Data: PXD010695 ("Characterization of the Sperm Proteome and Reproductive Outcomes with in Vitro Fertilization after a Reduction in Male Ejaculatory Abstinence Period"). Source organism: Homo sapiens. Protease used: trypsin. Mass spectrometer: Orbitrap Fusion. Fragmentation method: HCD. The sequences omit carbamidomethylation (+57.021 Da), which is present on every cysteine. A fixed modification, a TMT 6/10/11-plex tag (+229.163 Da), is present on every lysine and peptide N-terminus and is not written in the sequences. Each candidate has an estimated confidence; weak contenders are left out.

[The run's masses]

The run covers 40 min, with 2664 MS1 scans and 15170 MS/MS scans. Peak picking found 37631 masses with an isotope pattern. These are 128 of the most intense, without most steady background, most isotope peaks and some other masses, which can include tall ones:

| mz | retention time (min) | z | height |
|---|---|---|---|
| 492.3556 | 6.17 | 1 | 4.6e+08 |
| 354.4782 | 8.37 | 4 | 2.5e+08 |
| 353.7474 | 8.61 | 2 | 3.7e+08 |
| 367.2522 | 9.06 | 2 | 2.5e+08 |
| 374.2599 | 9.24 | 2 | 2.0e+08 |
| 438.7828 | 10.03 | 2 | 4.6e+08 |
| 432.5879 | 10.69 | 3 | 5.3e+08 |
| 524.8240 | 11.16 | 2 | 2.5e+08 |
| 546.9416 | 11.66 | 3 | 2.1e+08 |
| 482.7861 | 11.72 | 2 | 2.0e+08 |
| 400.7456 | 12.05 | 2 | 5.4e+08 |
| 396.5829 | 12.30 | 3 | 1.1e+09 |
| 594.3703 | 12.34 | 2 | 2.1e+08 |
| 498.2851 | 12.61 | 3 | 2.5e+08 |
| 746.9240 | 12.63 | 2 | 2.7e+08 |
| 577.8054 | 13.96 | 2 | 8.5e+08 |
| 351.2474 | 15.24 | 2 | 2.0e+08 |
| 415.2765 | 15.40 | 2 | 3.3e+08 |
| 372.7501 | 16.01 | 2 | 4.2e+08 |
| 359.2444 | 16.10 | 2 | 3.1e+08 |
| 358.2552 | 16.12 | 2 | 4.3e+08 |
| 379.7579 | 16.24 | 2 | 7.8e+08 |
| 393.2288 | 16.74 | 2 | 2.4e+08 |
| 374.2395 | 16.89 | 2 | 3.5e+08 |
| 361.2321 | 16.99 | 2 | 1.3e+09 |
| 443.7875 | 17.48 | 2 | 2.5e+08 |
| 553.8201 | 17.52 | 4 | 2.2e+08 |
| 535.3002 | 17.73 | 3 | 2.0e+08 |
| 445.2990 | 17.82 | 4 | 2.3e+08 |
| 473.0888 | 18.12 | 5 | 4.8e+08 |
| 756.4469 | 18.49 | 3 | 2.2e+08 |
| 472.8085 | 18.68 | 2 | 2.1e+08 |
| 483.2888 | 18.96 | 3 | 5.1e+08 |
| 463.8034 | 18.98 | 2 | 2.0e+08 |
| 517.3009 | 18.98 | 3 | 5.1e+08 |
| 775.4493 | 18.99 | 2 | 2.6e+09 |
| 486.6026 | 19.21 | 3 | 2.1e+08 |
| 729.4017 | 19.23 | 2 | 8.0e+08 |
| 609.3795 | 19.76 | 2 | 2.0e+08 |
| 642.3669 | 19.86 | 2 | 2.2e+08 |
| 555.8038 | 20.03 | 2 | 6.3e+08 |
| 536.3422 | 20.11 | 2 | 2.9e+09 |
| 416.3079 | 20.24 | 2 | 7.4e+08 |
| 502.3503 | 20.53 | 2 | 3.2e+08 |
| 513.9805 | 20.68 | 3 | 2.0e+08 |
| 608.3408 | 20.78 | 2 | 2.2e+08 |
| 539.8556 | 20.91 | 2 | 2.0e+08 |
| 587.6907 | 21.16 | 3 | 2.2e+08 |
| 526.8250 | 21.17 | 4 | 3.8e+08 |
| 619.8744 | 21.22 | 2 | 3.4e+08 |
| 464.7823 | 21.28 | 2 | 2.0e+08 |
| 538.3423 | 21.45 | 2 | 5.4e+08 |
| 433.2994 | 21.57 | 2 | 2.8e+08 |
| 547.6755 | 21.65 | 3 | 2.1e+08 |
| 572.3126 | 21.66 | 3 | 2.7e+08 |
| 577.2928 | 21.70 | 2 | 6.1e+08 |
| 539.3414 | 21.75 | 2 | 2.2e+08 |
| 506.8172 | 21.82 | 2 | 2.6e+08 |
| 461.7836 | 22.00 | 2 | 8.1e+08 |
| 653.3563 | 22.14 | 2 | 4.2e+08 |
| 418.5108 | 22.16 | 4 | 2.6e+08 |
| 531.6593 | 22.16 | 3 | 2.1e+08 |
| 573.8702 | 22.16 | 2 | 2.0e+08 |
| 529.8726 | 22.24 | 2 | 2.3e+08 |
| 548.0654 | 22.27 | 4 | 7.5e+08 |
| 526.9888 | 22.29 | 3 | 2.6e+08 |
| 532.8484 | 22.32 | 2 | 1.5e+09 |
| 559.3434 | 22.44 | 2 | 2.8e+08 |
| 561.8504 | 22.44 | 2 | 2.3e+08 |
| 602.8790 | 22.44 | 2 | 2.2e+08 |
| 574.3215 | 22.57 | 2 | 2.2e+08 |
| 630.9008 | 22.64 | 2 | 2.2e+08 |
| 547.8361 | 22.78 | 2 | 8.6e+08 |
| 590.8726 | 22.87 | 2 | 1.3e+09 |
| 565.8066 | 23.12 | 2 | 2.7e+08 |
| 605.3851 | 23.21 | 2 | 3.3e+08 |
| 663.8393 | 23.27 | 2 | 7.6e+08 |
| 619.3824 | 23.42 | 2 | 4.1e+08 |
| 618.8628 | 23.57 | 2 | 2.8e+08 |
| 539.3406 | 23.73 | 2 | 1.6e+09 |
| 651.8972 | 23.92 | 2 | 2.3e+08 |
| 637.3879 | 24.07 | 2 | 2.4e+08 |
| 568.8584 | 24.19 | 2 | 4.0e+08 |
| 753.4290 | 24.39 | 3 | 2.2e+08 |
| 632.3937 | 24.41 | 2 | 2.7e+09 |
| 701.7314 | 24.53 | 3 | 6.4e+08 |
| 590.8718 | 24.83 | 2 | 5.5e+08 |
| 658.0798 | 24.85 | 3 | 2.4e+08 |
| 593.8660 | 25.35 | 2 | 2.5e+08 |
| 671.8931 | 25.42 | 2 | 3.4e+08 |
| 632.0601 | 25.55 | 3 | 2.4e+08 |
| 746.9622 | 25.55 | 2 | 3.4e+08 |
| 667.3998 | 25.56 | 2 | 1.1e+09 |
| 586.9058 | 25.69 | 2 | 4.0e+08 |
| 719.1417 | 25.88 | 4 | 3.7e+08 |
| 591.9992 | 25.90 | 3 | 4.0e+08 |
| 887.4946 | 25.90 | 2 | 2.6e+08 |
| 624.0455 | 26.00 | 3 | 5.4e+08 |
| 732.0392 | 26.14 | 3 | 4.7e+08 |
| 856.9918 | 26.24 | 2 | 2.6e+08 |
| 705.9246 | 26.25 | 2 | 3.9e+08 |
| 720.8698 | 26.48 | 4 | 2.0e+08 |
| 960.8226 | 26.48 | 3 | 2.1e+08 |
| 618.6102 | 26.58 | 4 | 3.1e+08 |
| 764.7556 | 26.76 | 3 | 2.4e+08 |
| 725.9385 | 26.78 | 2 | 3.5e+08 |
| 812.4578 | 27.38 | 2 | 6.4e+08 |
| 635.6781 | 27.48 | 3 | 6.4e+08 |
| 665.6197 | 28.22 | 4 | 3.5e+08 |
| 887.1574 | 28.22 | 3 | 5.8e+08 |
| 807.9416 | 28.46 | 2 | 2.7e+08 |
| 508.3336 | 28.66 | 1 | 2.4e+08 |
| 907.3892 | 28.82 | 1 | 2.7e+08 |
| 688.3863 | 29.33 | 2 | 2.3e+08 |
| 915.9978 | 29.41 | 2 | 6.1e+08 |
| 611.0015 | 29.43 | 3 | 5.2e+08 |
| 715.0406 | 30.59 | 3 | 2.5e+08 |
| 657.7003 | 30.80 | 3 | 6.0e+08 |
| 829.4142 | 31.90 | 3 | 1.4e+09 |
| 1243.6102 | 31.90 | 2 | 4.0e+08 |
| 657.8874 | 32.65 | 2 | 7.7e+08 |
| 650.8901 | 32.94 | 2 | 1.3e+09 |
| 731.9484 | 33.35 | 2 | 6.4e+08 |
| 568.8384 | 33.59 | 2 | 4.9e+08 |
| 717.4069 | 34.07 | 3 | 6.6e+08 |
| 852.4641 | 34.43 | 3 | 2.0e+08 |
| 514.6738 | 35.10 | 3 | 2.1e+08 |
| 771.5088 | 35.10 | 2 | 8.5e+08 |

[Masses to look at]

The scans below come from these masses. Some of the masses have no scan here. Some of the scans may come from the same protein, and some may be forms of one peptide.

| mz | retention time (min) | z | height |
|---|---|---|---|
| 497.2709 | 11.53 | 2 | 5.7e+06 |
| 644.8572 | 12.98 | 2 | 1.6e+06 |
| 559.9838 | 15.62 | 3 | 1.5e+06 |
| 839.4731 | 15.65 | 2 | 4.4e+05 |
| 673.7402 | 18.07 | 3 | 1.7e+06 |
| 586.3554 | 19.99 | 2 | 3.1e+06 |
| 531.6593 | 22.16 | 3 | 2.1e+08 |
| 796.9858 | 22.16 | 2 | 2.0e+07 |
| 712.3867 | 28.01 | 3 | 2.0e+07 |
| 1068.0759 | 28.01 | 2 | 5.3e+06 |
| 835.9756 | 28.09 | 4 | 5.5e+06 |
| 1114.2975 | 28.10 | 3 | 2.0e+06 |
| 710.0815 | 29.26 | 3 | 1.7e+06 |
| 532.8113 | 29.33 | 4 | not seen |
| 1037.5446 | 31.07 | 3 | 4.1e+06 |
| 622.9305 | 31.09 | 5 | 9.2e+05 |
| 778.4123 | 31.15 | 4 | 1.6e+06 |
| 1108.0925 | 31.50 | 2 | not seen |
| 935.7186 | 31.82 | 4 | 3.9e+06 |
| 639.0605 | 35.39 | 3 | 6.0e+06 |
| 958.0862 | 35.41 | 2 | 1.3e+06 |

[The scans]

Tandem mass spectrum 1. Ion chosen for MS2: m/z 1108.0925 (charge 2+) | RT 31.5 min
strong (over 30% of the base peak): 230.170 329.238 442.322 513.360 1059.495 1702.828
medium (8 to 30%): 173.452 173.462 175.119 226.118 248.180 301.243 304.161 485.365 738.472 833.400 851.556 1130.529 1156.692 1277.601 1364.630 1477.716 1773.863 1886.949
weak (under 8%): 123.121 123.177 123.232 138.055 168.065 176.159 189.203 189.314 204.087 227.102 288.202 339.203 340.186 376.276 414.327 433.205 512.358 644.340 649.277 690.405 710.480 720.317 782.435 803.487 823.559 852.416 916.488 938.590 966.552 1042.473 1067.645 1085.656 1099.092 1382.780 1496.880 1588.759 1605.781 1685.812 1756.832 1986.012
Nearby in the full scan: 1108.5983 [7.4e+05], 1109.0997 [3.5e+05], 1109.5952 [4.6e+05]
Potential peptides:
- VLAPQISFAPEIASEEER (prob. 99%)
From: Ribosyldihydronicotinamide dehydrogenase [quinone] (NQO2, P16083)
Ion assignments: [(175.12, "y1"), (304.16, "y2"), (433.21, "y3"), (649.28, "y5"), (720.32, "y6"), (833.40, "y7"), (1059.50, "y9"), (1130.53, "y10"), (1277.60, "y11"), (1364.63, "y12"), (1477.72, "y13"), (1605.78, "y14"), (1702.83, "y15"), (1773.86, "y16"), (1886.95, "y17"), (329.24, "b1"), (442.32, "b2"), (513.36, "b3"), (738.47, "b5"), (851.56, "b6"), (938.59, "b7"), (1085.66, "b8"), (1156.69, "b9"), (1382.78, "b11"), (1042.47, "y9-NH3"), (1588.76, "y14-NH3"), (1685.81, "y15-NH3"), (1756.83, "y16-NH3"), (1067.65, "b8-H2O"), (301.24, "a1"), (414.33, "a2"), (485.37, "a3"), (710.48, "a5"), (823.56, "a6"), (1099.09, "p-H2O++"), (226.12, "internal PQ"), (227.10, "internal PE"), (339.20, "internal PQI"), (340.19, "internal PEI"), (644.34, "internal PQISFA"), (230.17, "cleaved tag")]

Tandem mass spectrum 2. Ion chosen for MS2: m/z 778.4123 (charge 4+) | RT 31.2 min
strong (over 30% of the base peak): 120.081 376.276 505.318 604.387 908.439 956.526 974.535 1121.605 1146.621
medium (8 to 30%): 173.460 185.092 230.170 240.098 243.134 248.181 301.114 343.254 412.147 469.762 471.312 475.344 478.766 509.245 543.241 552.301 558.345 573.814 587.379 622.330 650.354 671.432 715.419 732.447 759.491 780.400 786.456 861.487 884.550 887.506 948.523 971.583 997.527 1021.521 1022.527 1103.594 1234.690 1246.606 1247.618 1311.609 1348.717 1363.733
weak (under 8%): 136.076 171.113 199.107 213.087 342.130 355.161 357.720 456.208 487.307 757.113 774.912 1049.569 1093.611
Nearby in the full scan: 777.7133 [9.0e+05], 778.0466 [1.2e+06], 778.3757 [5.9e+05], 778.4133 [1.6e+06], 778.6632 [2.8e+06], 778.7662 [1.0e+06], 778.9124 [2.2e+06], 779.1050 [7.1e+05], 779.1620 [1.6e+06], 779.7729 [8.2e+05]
Potential peptides:
- LQSLDTSFLEQGDVTTPTSEQVEK (prob. 99%)
From: Mevalonate kinase (MVK, Q03426)
Ion assignments: [(376.28, "y1"), (505.32, "y2"), (604.39, "y3"), (732.45, "y4"), (861.49, "y5"), (948.52, "y6"), (1049.57, "y7"), (1146.62, "y8"), (573.81, "y8++"), (1348.72, "y10"), (343.25, "b1"), (471.31, "b2"), (558.35, "b3"), (671.43, "b4"), (786.46, "b5"), (887.51, "b6"), (974.54, "b7"), (1121.61, "b8"), (1234.69, "b9"), (1363.73, "b10"), (487.31, "y2-H2O"), (715.42, "y4-NH3"), (357.72, "y4-H2O++"), (956.53, "b7-H2O"), (1103.59, "b8-H2O"), (1093.61, "a8"), (171.11, "internal TP-CO"), (199.11, "internal TP"), (243.13, "internal LE"), (301.11, "internal QGD"), (543.24, "internal PTSEQ"), (120.08, "imm(F)"), (230.17, "cleaved tag")]
Looks chimeric with: CFIEEIPDETM[+15.9949]VIGNYR [z=3] - y4 509.25, y5 622.33, b3 650.35, b5 908.44, b6 1021.52

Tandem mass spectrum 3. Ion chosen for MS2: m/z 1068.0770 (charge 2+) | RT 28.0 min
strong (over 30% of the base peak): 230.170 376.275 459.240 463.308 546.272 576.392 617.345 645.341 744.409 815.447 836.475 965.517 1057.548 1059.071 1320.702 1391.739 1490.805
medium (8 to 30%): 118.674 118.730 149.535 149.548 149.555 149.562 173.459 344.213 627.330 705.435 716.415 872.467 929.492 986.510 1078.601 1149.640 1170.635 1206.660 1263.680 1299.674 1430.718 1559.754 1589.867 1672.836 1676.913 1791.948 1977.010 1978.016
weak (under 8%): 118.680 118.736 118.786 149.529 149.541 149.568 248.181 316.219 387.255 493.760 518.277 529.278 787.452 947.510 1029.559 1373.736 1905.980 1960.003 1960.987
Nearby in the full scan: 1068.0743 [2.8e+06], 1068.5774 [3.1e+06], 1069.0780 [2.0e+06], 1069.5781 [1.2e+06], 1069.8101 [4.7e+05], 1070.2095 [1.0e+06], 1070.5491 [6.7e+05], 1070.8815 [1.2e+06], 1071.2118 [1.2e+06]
Potential peptides:
- NDSVVAGGGAIEMELSK (prob. 99%)
From: T-complex protein 1 subunit eta (CCT7, Q99832)
Ion assignments: [(376.28, "y1"), (463.31, "y2"), (576.39, "y3"), (705.44, "y4"), (836.48, "y5"), (965.52, "y6"), (1078.60, "y7"), (1149.64, "y8"), (1206.66, "y9"), (1263.68, "y10"), (1320.70, "y11"), (1391.74, "y12"), (1490.81, "y13"), (1589.87, "y14"), (1676.91, "y15"), (1791.95, "y16"), (344.21, "b1"), (459.24, "b2"), (546.27, "b3"), (645.34, "b4"), (744.41, "b5"), (815.45, "b6"), (872.47, "b7"), (929.49, "b8"), (986.51, "b9"), (1057.55, "b10"), (1170.64, "b11"), (1299.67, "b12"), (1430.72, "b13"), (1559.75, "b14"), (1672.84, "b15"), (947.51, "y6-H2O"), (1373.74, "y12-H2O"), (627.33, "b4-H2O"), (316.22, "a1"), (518.28, "a3"), (617.35, "a4"), (716.42, "a5"), (787.45, "a6"), (1029.56, "a10"), (1059.07, "p-H2O++"), (230.17, "cleaved tag")]

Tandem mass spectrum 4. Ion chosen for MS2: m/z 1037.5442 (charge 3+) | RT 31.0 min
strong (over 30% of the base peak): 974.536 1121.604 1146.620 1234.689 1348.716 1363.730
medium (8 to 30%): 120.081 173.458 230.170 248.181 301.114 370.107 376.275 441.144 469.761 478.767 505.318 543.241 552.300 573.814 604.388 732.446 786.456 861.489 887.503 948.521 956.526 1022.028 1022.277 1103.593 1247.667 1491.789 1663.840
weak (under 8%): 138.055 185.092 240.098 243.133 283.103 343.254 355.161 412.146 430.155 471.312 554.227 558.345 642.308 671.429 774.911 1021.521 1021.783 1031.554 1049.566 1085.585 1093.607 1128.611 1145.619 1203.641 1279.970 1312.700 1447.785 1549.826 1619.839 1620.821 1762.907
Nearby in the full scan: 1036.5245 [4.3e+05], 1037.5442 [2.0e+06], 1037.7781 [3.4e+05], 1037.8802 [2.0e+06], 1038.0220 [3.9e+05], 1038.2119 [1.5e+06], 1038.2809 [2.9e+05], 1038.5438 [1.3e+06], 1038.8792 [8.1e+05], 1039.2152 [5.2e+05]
The same neutral mass as scan 2, at another charge and at about the same time. The peaks in common include scan 2's y3, y4, y5, y6, y7, y8, y8++ and y10.
Potential peptides:
- LQSLDTSFLEQGDVTTPTSEQVEK (prob. 99%)
From: Mevalonate kinase (MVK, Q03426)
Ion assignments: [(376.28, "y1"), (505.32, "y2"), (604.39, "y3"), (732.45, "y4"), (861.49, "y5"), (948.52, "y6"), (1049.57, "y7"), (1146.62, "y8"), (573.81, "y8++"), (1247.67, "y9"), (1348.72, "y10"), (1447.79, "y11"), (1619.84, "y13"), (343.25, "b1"), (471.31, "b2"), (558.35, "b3"), (671.43, "b4"), (786.46, "b5"), (887.50, "b6"), (974.54, "b7"), (1121.60, "b8"), (1234.69, "b9"), (1363.73, "b10"), (1491.79, "b11"), (1663.84, "b13"), (1762.91, "b14"), (1128.61, "y8-H2O"), (956.53, "b7-H2O"), (1103.59, "b8-H2O"), (1093.61, "a8"), (243.13, "internal LE"), (301.11, "internal QGD"), (430.16, "internal EQGD"), (543.24, "internal PTSEQ"), (642.31, "internal PTSEQV"), (120.08, "imm(F)"), (230.17, "cleaved tag")]

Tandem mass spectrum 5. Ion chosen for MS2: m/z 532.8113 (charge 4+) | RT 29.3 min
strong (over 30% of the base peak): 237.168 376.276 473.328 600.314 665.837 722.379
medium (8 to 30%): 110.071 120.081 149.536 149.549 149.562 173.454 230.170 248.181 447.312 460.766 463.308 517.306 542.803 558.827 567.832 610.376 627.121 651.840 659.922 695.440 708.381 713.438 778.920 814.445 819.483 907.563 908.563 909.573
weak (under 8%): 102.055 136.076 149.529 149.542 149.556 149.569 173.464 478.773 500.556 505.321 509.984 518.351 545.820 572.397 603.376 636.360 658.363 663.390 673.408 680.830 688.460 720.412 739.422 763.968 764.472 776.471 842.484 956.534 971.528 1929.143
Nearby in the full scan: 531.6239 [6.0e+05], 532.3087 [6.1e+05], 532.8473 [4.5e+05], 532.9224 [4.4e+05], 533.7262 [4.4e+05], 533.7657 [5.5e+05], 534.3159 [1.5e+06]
Potential peptides:
- ETFLVHQDMILVPK (prob. 99%)
From: Androglobin (ADGB, Q8N7X0)
Ion assignments: [(376.28, "y1"), (473.33, "y2"), (237.17, "y2++"), (572.40, "y3"), (720.41, "b4"), (819.48, "b5"), (956.53, "b6"), (478.77, "b6++"), (542.80, "b7++"), (600.31, "b8++"), (665.84, "b9++"), (722.38, "b10++"), (778.92, "b11++"), (102.06, "imm(E)"), (110.07, "imm(H)"), (120.08, "imm(F)"), (230.17, "cleaved tag")]

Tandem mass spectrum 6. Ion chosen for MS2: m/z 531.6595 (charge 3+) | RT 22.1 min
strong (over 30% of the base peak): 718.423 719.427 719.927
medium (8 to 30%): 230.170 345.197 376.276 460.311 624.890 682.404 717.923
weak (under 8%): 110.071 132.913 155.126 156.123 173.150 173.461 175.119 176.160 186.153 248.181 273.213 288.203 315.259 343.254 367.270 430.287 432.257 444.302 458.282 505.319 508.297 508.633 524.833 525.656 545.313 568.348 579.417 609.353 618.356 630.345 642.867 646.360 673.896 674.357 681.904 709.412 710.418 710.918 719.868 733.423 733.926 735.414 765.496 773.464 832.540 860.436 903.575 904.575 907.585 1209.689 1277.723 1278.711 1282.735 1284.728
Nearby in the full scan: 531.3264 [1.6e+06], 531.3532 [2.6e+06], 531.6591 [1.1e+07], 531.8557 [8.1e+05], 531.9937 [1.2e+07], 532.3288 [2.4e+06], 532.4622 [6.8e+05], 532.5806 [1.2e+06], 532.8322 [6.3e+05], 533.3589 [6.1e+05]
Potential peptides:
- DLSEWKK (prob. 99%)
From: Lysozyme-like protein 1 (LYZL1, Q6UWQ5)
Ion assignments: [(376.28, "y1"), (367.27, "y2++"), (460.31, "y3++"), (524.83, "y4++"), (568.35, "y5++"), (624.89, "y6++"), (345.20, "b1"), (458.28, "b2"), (545.31, "b3"), (674.36, "b4"), (860.44, "b5"), (609.35, "b6++"), (430.29, "a2"), (646.36, "a4"), (525.66, "p-H2O+++"), (230.17, "cleaved tag")]

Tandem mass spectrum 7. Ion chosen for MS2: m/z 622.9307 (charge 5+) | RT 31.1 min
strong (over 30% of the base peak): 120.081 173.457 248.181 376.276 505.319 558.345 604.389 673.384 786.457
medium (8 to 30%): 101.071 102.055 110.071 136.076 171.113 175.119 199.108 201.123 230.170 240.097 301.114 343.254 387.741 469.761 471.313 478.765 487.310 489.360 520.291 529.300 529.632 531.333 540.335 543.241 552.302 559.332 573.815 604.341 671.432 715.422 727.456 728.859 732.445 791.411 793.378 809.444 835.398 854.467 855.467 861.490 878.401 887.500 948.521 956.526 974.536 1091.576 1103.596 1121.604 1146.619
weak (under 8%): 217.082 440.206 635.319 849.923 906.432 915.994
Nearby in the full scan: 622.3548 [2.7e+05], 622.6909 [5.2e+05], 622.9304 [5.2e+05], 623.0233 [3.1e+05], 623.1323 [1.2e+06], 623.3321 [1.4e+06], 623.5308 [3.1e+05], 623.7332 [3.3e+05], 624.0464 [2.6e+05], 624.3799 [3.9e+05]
Same neutral mass as scan 2, in a different charge state and at about the same time. Shared peaks include that scan's y1, y2, y3, y4, y5, y6, y8 and y8++.
Potential peptides:
- LQSLDTSFLEQGDVTTPTSEQVEK (prob. 99%)
From: Mevalonate kinase (MVK, Q03426)
Ion assignments: [(376.28, "y1"), (505.32, "y2"), (604.39, "y3"), (732.45, "y4"), (861.49, "y5"), (948.52, "y6"), (1146.62, "y8"), (573.82, "y8++"), (343.25, "b1"), (471.31, "b2"), (558.35, "b3"), (671.43, "b4"), (786.46, "b5"), (887.50, "b6"), (974.54, "b7"), (1121.60, "b8"), (487.31, "y2-H2O"), (715.42, "y4-NH3"), (540.34, "b3-H2O"), (956.53, "b7-H2O"), (1103.60, "b8-H2O"), (171.11, "internal TP-CO"), (199.11, "internal TP"), (201.12, "internal SL"), (217.08, "internal DT"), (301.11, "internal QGD"), (543.24, "internal PTSEQ"), (101.07, "imm(Q)"), (102.06, "imm(E)"), (120.08, "imm(F)"), (230.17, "cleaved tag")]

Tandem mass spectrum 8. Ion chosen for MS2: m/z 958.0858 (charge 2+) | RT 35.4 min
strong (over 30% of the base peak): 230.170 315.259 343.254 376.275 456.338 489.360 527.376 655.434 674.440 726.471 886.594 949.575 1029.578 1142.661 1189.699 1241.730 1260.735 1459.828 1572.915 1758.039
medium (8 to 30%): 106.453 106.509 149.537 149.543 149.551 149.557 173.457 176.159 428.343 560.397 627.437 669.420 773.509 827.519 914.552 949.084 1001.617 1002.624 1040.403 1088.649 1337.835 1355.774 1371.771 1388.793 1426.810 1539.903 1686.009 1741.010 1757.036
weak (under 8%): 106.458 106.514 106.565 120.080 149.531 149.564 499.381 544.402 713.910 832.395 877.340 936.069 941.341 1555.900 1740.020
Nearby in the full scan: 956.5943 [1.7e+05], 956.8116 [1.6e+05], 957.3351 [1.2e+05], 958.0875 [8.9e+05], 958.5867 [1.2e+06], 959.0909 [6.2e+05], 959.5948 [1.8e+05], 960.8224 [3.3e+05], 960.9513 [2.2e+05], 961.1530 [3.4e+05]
Potential peptides:
- ILAQATSDLVNAIK (prob. 99%)
From: Talin-1 (TLN1, Q9Y490)
Ion assignments: [(376.28, "y1"), (489.36, "y2"), (560.40, "y3"), (674.44, "y4"), (773.51, "y5"), (886.59, "y6"), (1001.62, "y7"), (1088.65, "y8"), (1189.70, "y9"), (1260.74, "y10"), (1388.79, "y11"), (1459.83, "y12"), (1572.92, "y13"), (343.25, "b1"), (456.34, "b2"), (527.38, "b3"), (655.43, "b4"), (726.47, "b5"), (827.52, "b6"), (914.55, "b7"), (1029.58, "b8"), (1142.66, "b9"), (1241.73, "b10"), (1355.77, "b11"), (1426.81, "b12"), (1539.90, "b13"), (1371.77, "y11-NH3"), (1555.90, "y13-NH3"), (315.26, "a1"), (428.34, "a2"), (499.38, "a3"), (627.44, "a4"), (949.08, "p-H2O++"), (949.58, "p-NH3++"), (230.17, "cleaved tag"), (1002.62, "y7 13C")]

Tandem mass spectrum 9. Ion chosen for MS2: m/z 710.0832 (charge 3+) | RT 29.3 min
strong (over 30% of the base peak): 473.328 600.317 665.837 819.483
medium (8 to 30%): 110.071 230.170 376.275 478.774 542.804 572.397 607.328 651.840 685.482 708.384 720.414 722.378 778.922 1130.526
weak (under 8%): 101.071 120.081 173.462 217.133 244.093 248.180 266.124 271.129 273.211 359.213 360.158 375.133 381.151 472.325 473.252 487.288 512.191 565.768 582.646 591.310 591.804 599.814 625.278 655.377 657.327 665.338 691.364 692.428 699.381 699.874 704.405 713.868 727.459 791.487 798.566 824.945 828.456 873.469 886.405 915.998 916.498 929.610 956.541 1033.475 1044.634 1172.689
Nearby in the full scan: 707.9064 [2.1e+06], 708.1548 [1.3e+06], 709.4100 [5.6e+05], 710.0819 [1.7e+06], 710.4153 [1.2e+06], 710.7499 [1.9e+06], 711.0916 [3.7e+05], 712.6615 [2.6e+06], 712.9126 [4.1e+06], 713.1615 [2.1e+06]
The same neutral mass as scan 5, in a different charge state and at about the same time. The peaks in common include that scan's b7++, b8++, b9++, b10++, b11++, y1, y2 and y3.
Potential peptides:
- ETFLVHQDMILVPK (prob. 99%)
From: Androglobin (ADGB, Q8N7X0)
Ion assignments: [(376.28, "y1"), (473.33, "y2"), (572.40, "y3"), (685.48, "y4"), (798.57, "y5"), (929.61, "y6"), (1044.63, "y7"), (1172.69, "y8"), (655.38, "y9++"), (359.21, "b1"), (607.33, "b3"), (720.41, "b4"), (819.48, "b5"), (956.54, "b6"), (478.77, "b6++"), (542.80, "b7++"), (600.32, "b8++"), (665.84, "b9++"), (722.38, "b10++"), (778.92, "b11++"), (828.46, "b12++"), (591.31, "b8-H2O++"), (591.80, "b8-NH3++"), (657.33, "b9-NH3++"), (713.87, "b10-NH3++"), (791.49, "a5"), (704.41, "p-NH3+++"), (244.09, "internal QD"), (266.12, "internal HQ"), (360.16, "internal DMI"), (375.13, "internal QDM"), (381.15, "internal HQD"), (512.19, "internal HQDM"), (101.07, "imm(Q)"), (110.07, "imm(H)"), (120.08, "imm(F)"), (230.17, "cleaved tag")]

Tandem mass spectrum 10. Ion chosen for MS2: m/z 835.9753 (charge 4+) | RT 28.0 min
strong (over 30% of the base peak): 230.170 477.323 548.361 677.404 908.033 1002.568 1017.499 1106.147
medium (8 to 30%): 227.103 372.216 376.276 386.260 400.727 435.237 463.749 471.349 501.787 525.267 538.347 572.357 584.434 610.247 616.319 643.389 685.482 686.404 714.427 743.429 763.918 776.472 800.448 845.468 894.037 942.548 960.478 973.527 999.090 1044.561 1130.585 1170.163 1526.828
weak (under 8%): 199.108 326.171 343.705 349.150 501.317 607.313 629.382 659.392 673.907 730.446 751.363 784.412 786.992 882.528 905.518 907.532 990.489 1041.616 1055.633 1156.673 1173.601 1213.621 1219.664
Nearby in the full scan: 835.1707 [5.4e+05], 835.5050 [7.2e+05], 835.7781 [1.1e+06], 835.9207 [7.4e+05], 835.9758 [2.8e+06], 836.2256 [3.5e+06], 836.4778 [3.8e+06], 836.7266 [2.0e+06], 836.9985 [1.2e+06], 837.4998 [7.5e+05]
Potential peptides:
- LTGAGGGGCGITLLKPGLEQPEVEATK (prob. 99%)
From: Mevalonate kinase (MVK, Q03426)
Ion assignments: [(376.28, "y1"), (477.32, "y2"), (548.36, "y3"), (677.40, "y4"), (776.47, "y5"), (905.52, "y6"), (1002.57, "y7"), (501.79, "y7++"), (1526.83, "y12"), (763.92, "y12++"), (942.55, "y13++"), (999.09, "y14++"), (1055.63, "y15++"), (572.36, "b4"), (629.38, "b5"), (686.40, "b6"), (743.43, "b7"), (800.45, "b8"), (960.48, "b9"), (1017.50, "b10"), (1130.59, "b11"), (908.03, "b15++"), (1041.62, "b18++"), (1170.16, "b20++"), (659.39, "y4-H2O"), (1213.62, "b12-H2O"), (199.11, "internal PE-CO"), (227.10, "internal PE"), (326.17, "internal PEV"), (471.35, "internal LK"), (525.27, "internal PGLEQ"), (584.43, "internal LLK"), (685.48, "internal TLLK"), (230.17, "cleaved tag")]

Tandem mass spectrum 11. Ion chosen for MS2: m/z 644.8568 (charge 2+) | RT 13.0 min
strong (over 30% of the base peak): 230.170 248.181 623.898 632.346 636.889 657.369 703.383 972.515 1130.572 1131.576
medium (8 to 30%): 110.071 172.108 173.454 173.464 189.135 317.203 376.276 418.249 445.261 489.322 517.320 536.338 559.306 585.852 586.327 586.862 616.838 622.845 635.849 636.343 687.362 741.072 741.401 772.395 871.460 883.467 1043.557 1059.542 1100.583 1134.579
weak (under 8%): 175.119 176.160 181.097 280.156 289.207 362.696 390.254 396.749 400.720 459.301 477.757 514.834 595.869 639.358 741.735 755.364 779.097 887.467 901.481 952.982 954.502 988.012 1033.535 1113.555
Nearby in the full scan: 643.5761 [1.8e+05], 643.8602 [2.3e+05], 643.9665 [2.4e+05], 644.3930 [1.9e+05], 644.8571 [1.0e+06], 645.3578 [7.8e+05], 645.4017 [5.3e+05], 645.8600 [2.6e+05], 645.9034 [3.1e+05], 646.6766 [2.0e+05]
Potential peptides:
- STVDAPTAAGR[+14.0157] (prob. 90%)
From: T-complex protein 1 subunit eta (CCT7, Q99832)
Ion assignments: [(189.14, "y1"), (586.33, "y6"), (657.37, "y7"), (772.40, "y8"), (871.46, "y9"), (317.20, "b1"), (418.25, "b2"), (517.32, "b3"), (632.35, "b4"), (703.38, "b5"), (901.48, "b7"), (972.52, "b8"), (1043.56, "b9"), (1100.58, "b10"), (172.11, "y1-NH3"), (639.36, "y7-H2O"), (755.36, "y8-NH3"), (477.76, "y10-H2O++"), (883.47, "b7-H2O"), (954.50, "b8-H2O"), (289.21, "a1"), (390.25, "a2"), (489.32, "a3"), (635.85, "p-H2O++"), (636.34, "p-NH3++"), (230.17, "cleaved tag")]

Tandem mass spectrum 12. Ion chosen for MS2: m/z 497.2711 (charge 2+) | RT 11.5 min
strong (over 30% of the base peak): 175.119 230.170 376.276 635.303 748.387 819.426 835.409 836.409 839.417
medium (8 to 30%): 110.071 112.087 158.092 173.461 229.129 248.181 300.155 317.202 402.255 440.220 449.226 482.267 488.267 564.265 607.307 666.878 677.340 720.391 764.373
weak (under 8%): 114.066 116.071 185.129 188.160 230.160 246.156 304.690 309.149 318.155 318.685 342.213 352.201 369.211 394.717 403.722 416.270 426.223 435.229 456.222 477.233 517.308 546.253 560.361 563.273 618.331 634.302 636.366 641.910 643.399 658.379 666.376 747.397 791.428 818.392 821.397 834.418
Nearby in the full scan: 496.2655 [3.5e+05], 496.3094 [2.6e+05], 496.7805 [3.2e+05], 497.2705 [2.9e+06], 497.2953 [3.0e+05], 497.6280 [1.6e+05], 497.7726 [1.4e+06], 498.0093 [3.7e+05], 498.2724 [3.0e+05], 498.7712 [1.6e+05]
Potential peptides:
- SCSALAR (prob. 99%)
From: [F-actin]-monooxygenase MICAL1 (MICAL1, Q8TDZ2)
Ion assignments: [(175.12, "y1"), (246.16, "y2"), (517.31, "y5"), (677.34, "y6"), (317.20, "b1"), (477.23, "b2"), (564.27, "b3"), (635.30, "b4"), (748.39, "b5"), (819.43, "b6"), (158.09, "y1-NH3"), (229.13, "y2-NH3"), (342.21, "y3-NH3"), (546.25, "b3-H2O"), (607.31, "a4"), (720.39, "a5"), (791.43, "a6"), (488.27, "p-H2O++"), (112.09, "imm(R-NH3)"), (230.17, "cleaved tag")]

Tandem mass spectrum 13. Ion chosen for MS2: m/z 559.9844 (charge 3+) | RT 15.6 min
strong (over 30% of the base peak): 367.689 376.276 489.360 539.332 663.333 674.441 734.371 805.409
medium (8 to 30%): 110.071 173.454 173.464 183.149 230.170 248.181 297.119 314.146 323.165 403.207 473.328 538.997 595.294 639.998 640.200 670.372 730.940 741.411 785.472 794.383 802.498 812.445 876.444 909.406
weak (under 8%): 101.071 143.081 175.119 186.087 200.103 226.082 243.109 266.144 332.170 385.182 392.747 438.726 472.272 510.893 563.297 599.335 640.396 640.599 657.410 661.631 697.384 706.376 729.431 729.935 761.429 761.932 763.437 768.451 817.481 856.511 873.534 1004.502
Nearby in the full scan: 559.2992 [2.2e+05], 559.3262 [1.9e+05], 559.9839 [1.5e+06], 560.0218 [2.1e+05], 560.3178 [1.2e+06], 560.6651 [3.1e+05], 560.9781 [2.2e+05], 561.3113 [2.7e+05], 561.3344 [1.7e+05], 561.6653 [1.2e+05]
Potential peptides:
- M[+15.9949]ATNAAAQNAIK (prob. 99%)
From: Talin-1 (TLN1, Q9Y490)
Ion assignments: [(376.28, "y1"), (489.36, "y2"), (674.44, "y4"), (802.50, "y5"), (873.53, "y6"), (663.33, "b4"), (734.37, "b5"), (805.41, "b6"), (876.44, "b7"), (1004.50, "b8"), (657.41, "y4-NH3"), (785.47, "y5-NH3"), (856.51, "y6-NH3"), (599.34, "b4-CH4SO"), (670.37, "b5-CH4SO"), (741.41, "b6-CH4SO"), (812.45, "b7-CH4SO"), (706.38, "a5"), (143.08, "internal AA"), (186.09, "internal NA"), (200.10, "internal AQ"), (243.11, "internal QN"), (314.15, "internal AQN"), (385.18, "internal AAQN"), (101.07, "imm(Q)"), (230.17, "cleaved tag")]

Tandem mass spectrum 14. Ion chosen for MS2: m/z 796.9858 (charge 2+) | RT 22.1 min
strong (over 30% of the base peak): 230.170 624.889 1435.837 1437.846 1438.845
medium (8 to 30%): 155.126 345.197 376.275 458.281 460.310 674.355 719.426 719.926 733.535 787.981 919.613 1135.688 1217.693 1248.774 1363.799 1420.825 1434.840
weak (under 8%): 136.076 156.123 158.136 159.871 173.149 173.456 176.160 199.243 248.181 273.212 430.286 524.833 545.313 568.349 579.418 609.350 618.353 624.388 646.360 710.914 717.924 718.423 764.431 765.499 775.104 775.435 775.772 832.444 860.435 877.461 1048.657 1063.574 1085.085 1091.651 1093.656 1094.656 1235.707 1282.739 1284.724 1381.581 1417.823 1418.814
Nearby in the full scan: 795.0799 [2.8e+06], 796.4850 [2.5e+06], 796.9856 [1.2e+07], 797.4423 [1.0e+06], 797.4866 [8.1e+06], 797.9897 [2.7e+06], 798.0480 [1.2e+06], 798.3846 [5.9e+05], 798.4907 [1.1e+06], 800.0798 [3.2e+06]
The same neutral mass as scan 6, in a different charge state and at about the same time. Shared peaks include that scan's b3, b4, b5, b6++, y1, y4++, y5++ and y6++.
Potential peptides:
- DLSEWKK (prob. 99%)
From: Lysozyme-like protein 1 (LYZL1, Q6UWQ5)
Ion assignments: [(376.28, "y1"), (733.54, "y2"), (919.61, "y3"), (1048.66, "y4"), (524.83, "y4++"), (1135.69, "y5"), (568.35, "y5++"), (1248.77, "y6"), (624.89, "y6++"), (345.20, "b1"), (458.28, "b2"), (545.31, "b3"), (674.36, "b4"), (860.44, "b5"), (1217.69, "b6"), (609.35, "b6++"), (430.29, "a2"), (646.36, "a4"), (832.44, "a5"), (787.98, "p-H2O++"), (230.17, "cleaved tag")]

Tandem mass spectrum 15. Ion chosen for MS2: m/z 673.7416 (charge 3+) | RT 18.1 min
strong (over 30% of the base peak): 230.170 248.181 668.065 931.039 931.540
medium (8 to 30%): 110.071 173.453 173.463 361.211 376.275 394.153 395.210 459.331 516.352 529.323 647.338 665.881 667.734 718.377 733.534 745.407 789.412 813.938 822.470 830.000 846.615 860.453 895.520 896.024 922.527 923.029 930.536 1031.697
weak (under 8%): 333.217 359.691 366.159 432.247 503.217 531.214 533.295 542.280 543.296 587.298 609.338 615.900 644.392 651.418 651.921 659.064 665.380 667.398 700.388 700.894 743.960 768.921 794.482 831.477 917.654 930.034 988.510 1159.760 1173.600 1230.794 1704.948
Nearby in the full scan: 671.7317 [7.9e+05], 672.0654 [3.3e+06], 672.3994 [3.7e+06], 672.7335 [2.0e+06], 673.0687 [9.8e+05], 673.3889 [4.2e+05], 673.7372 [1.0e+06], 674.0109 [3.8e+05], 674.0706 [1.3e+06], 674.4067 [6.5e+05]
Potential peptides:
- MATNAAAQNAIKK (prob. 99%)
From: Talin-1 (TLN1, Q9Y490)
Ion assignments: [(376.28, "y1"), (733.53, "y2"), (846.62, "y3"), (917.65, "y4"), (459.33, "y4++"), (1031.70, "y5"), (516.35, "y5++"), (1159.76, "y6"), (1230.79, "y7"), (615.90, "y7++"), (651.42, "y8++"), (743.96, "y10++"), (794.48, "y11++"), (830.00, "y12++"), (361.21, "b1"), (432.25, "b2"), (533.30, "b3"), (647.34, "b4"), (718.38, "b5"), (789.41, "b6"), (860.45, "b7"), (988.51, "b8"), (822.47, "b12++"), (333.22, "a1"), (667.73, "p-H2O+++"), (668.07, "p-NH3+++"), (230.17, "cleaved tag"), (651.92, "y8++ 13C")]

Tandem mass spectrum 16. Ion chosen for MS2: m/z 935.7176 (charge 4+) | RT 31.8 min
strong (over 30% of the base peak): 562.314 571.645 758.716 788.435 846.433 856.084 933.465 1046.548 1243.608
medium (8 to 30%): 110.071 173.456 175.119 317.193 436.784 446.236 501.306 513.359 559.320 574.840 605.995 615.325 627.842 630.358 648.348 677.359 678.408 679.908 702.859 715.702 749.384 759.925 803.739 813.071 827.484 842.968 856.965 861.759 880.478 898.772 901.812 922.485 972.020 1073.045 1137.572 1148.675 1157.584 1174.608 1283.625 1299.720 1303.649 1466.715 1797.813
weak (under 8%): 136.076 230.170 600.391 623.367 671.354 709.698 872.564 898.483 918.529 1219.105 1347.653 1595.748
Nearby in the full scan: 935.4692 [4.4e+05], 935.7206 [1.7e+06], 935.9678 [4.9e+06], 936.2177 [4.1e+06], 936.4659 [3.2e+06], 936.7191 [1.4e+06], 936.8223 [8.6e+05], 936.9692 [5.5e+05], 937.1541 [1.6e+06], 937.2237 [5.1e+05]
Potential peptides:
- AKVDEFPLCGHMVSDEYEQLSSEALEAAR (prob. 98%)
From: Large ribosomal subunit protein uL16 (RPL10, P27635)
Ion assignments: [(175.12, "y1"), (317.19, "y3"), (446.24, "y4"), (559.32, "y5"), (630.36, "y6"), (846.43, "y8"), (933.47, "y9"), (1046.55, "y10"), (1174.61, "y11"), (1303.65, "y12"), (1466.72, "y13"), (1595.75, "y14"), (1797.81, "y16"), (872.56, "b4"), (436.78, "b4++"), (501.31, "b5++"), (1148.68, "b6"), (574.84, "b6++"), (623.37, "b7++"), (679.91, "b8++"), (759.93, "b9++"), (788.44, "b10++"), (856.97, "b11++"), (571.65, "b11+++"), (922.49, "b12++"), (615.33, "b12+++"), (972.02, "b13++"), (648.35, "b13+++"), (677.36, "b14+++"), (1073.05, "b15++"), (715.70, "b15+++"), (1137.57, "b16++"), (758.72, "b16+++"), (1219.11, "b17++"), (813.07, "b17+++"), (1283.63, "b18++"), (856.08, "b18+++"), (1347.65, "b19++"), (898.77, "b19+++"), (1157.58, "y11-NH3"), (110.07, "imm(H)"), (136.08, "imm(Y)"), (230.17, "cleaved tag")]

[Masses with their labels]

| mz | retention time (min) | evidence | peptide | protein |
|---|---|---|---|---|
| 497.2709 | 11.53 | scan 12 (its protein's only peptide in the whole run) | SCSALAR | MICAL1 (rests on one peptide) |
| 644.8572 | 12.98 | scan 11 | STVDAPTAAGR[+14.0157] | CCT7 |
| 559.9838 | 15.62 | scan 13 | M[+15.9949]ATNAAAQNAIK | TLN1 |
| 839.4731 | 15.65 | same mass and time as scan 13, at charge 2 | M[+15.9949]ATNAAAQNAIK | TLN1 |
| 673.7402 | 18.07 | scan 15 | MATNAAAQNAIKK | TLN1 |
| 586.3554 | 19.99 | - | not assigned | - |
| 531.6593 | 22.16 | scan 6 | DLSEWKK | LYZL1 |
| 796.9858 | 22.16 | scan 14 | DLSEWKK | LYZL1 |
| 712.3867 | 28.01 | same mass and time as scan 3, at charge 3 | NDSVVAGGGAIEMELSK | CCT7 |
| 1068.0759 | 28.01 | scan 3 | NDSVVAGGGAIEMELSK | CCT7 |
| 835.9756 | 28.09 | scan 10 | LTGAGGGGCGITLLKPGLEQPEVEATK | MVK |
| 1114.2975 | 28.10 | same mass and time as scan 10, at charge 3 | LTGAGGGGCGITLLKPGLEQPEVEATK | MVK |
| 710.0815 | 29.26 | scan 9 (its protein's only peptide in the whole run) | ETFLVHQDMILVPK | ADGB (rests on one peptide) |
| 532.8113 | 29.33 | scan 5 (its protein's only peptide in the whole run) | ETFLVHQDMILVPK | ADGB (rests on one peptide) |
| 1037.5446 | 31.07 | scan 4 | LQSLDTSFLEQGDVTTPTSEQVEK | MVK |
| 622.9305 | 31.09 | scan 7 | LQSLDTSFLEQGDVTTPTSEQVEK | MVK |
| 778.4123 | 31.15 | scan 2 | LQSLDTSFLEQGDVTTPTSEQVEK | MVK |
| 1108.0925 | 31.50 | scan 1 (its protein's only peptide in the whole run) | VLAPQISFAPEIASEEER | NQO2 (rests on one peptide) |
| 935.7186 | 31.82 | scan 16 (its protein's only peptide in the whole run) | AKVDEFPLCGHMVSDEYEQLSSEALEAAR | RPL10 (rests on one peptide) |
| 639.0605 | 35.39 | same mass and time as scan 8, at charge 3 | ILAQATSDLVNAIK | TLN1 |
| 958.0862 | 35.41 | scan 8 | ILAQATSDLVNAIK | TLN1 |

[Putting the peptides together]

- Scans 2, 4, 7 and 10: 2 peptides of Mevalonate kinase (MVK, Q03426). These scans cover residues 67-90 and 331-357 of its 396 residues.
- Scans 3 and 11: 2 peptides of T-complex protein 1 subunit eta (CCT7, Q99832). These scans cover residues 402-418 and 525-535 of its 543 residues.
- Scans 8, 13 and 15: 3 peptides of Talin-1 (TLN1, Q9Y490). These scans cover residues 828-841 and 899-911 of its 2541 residues.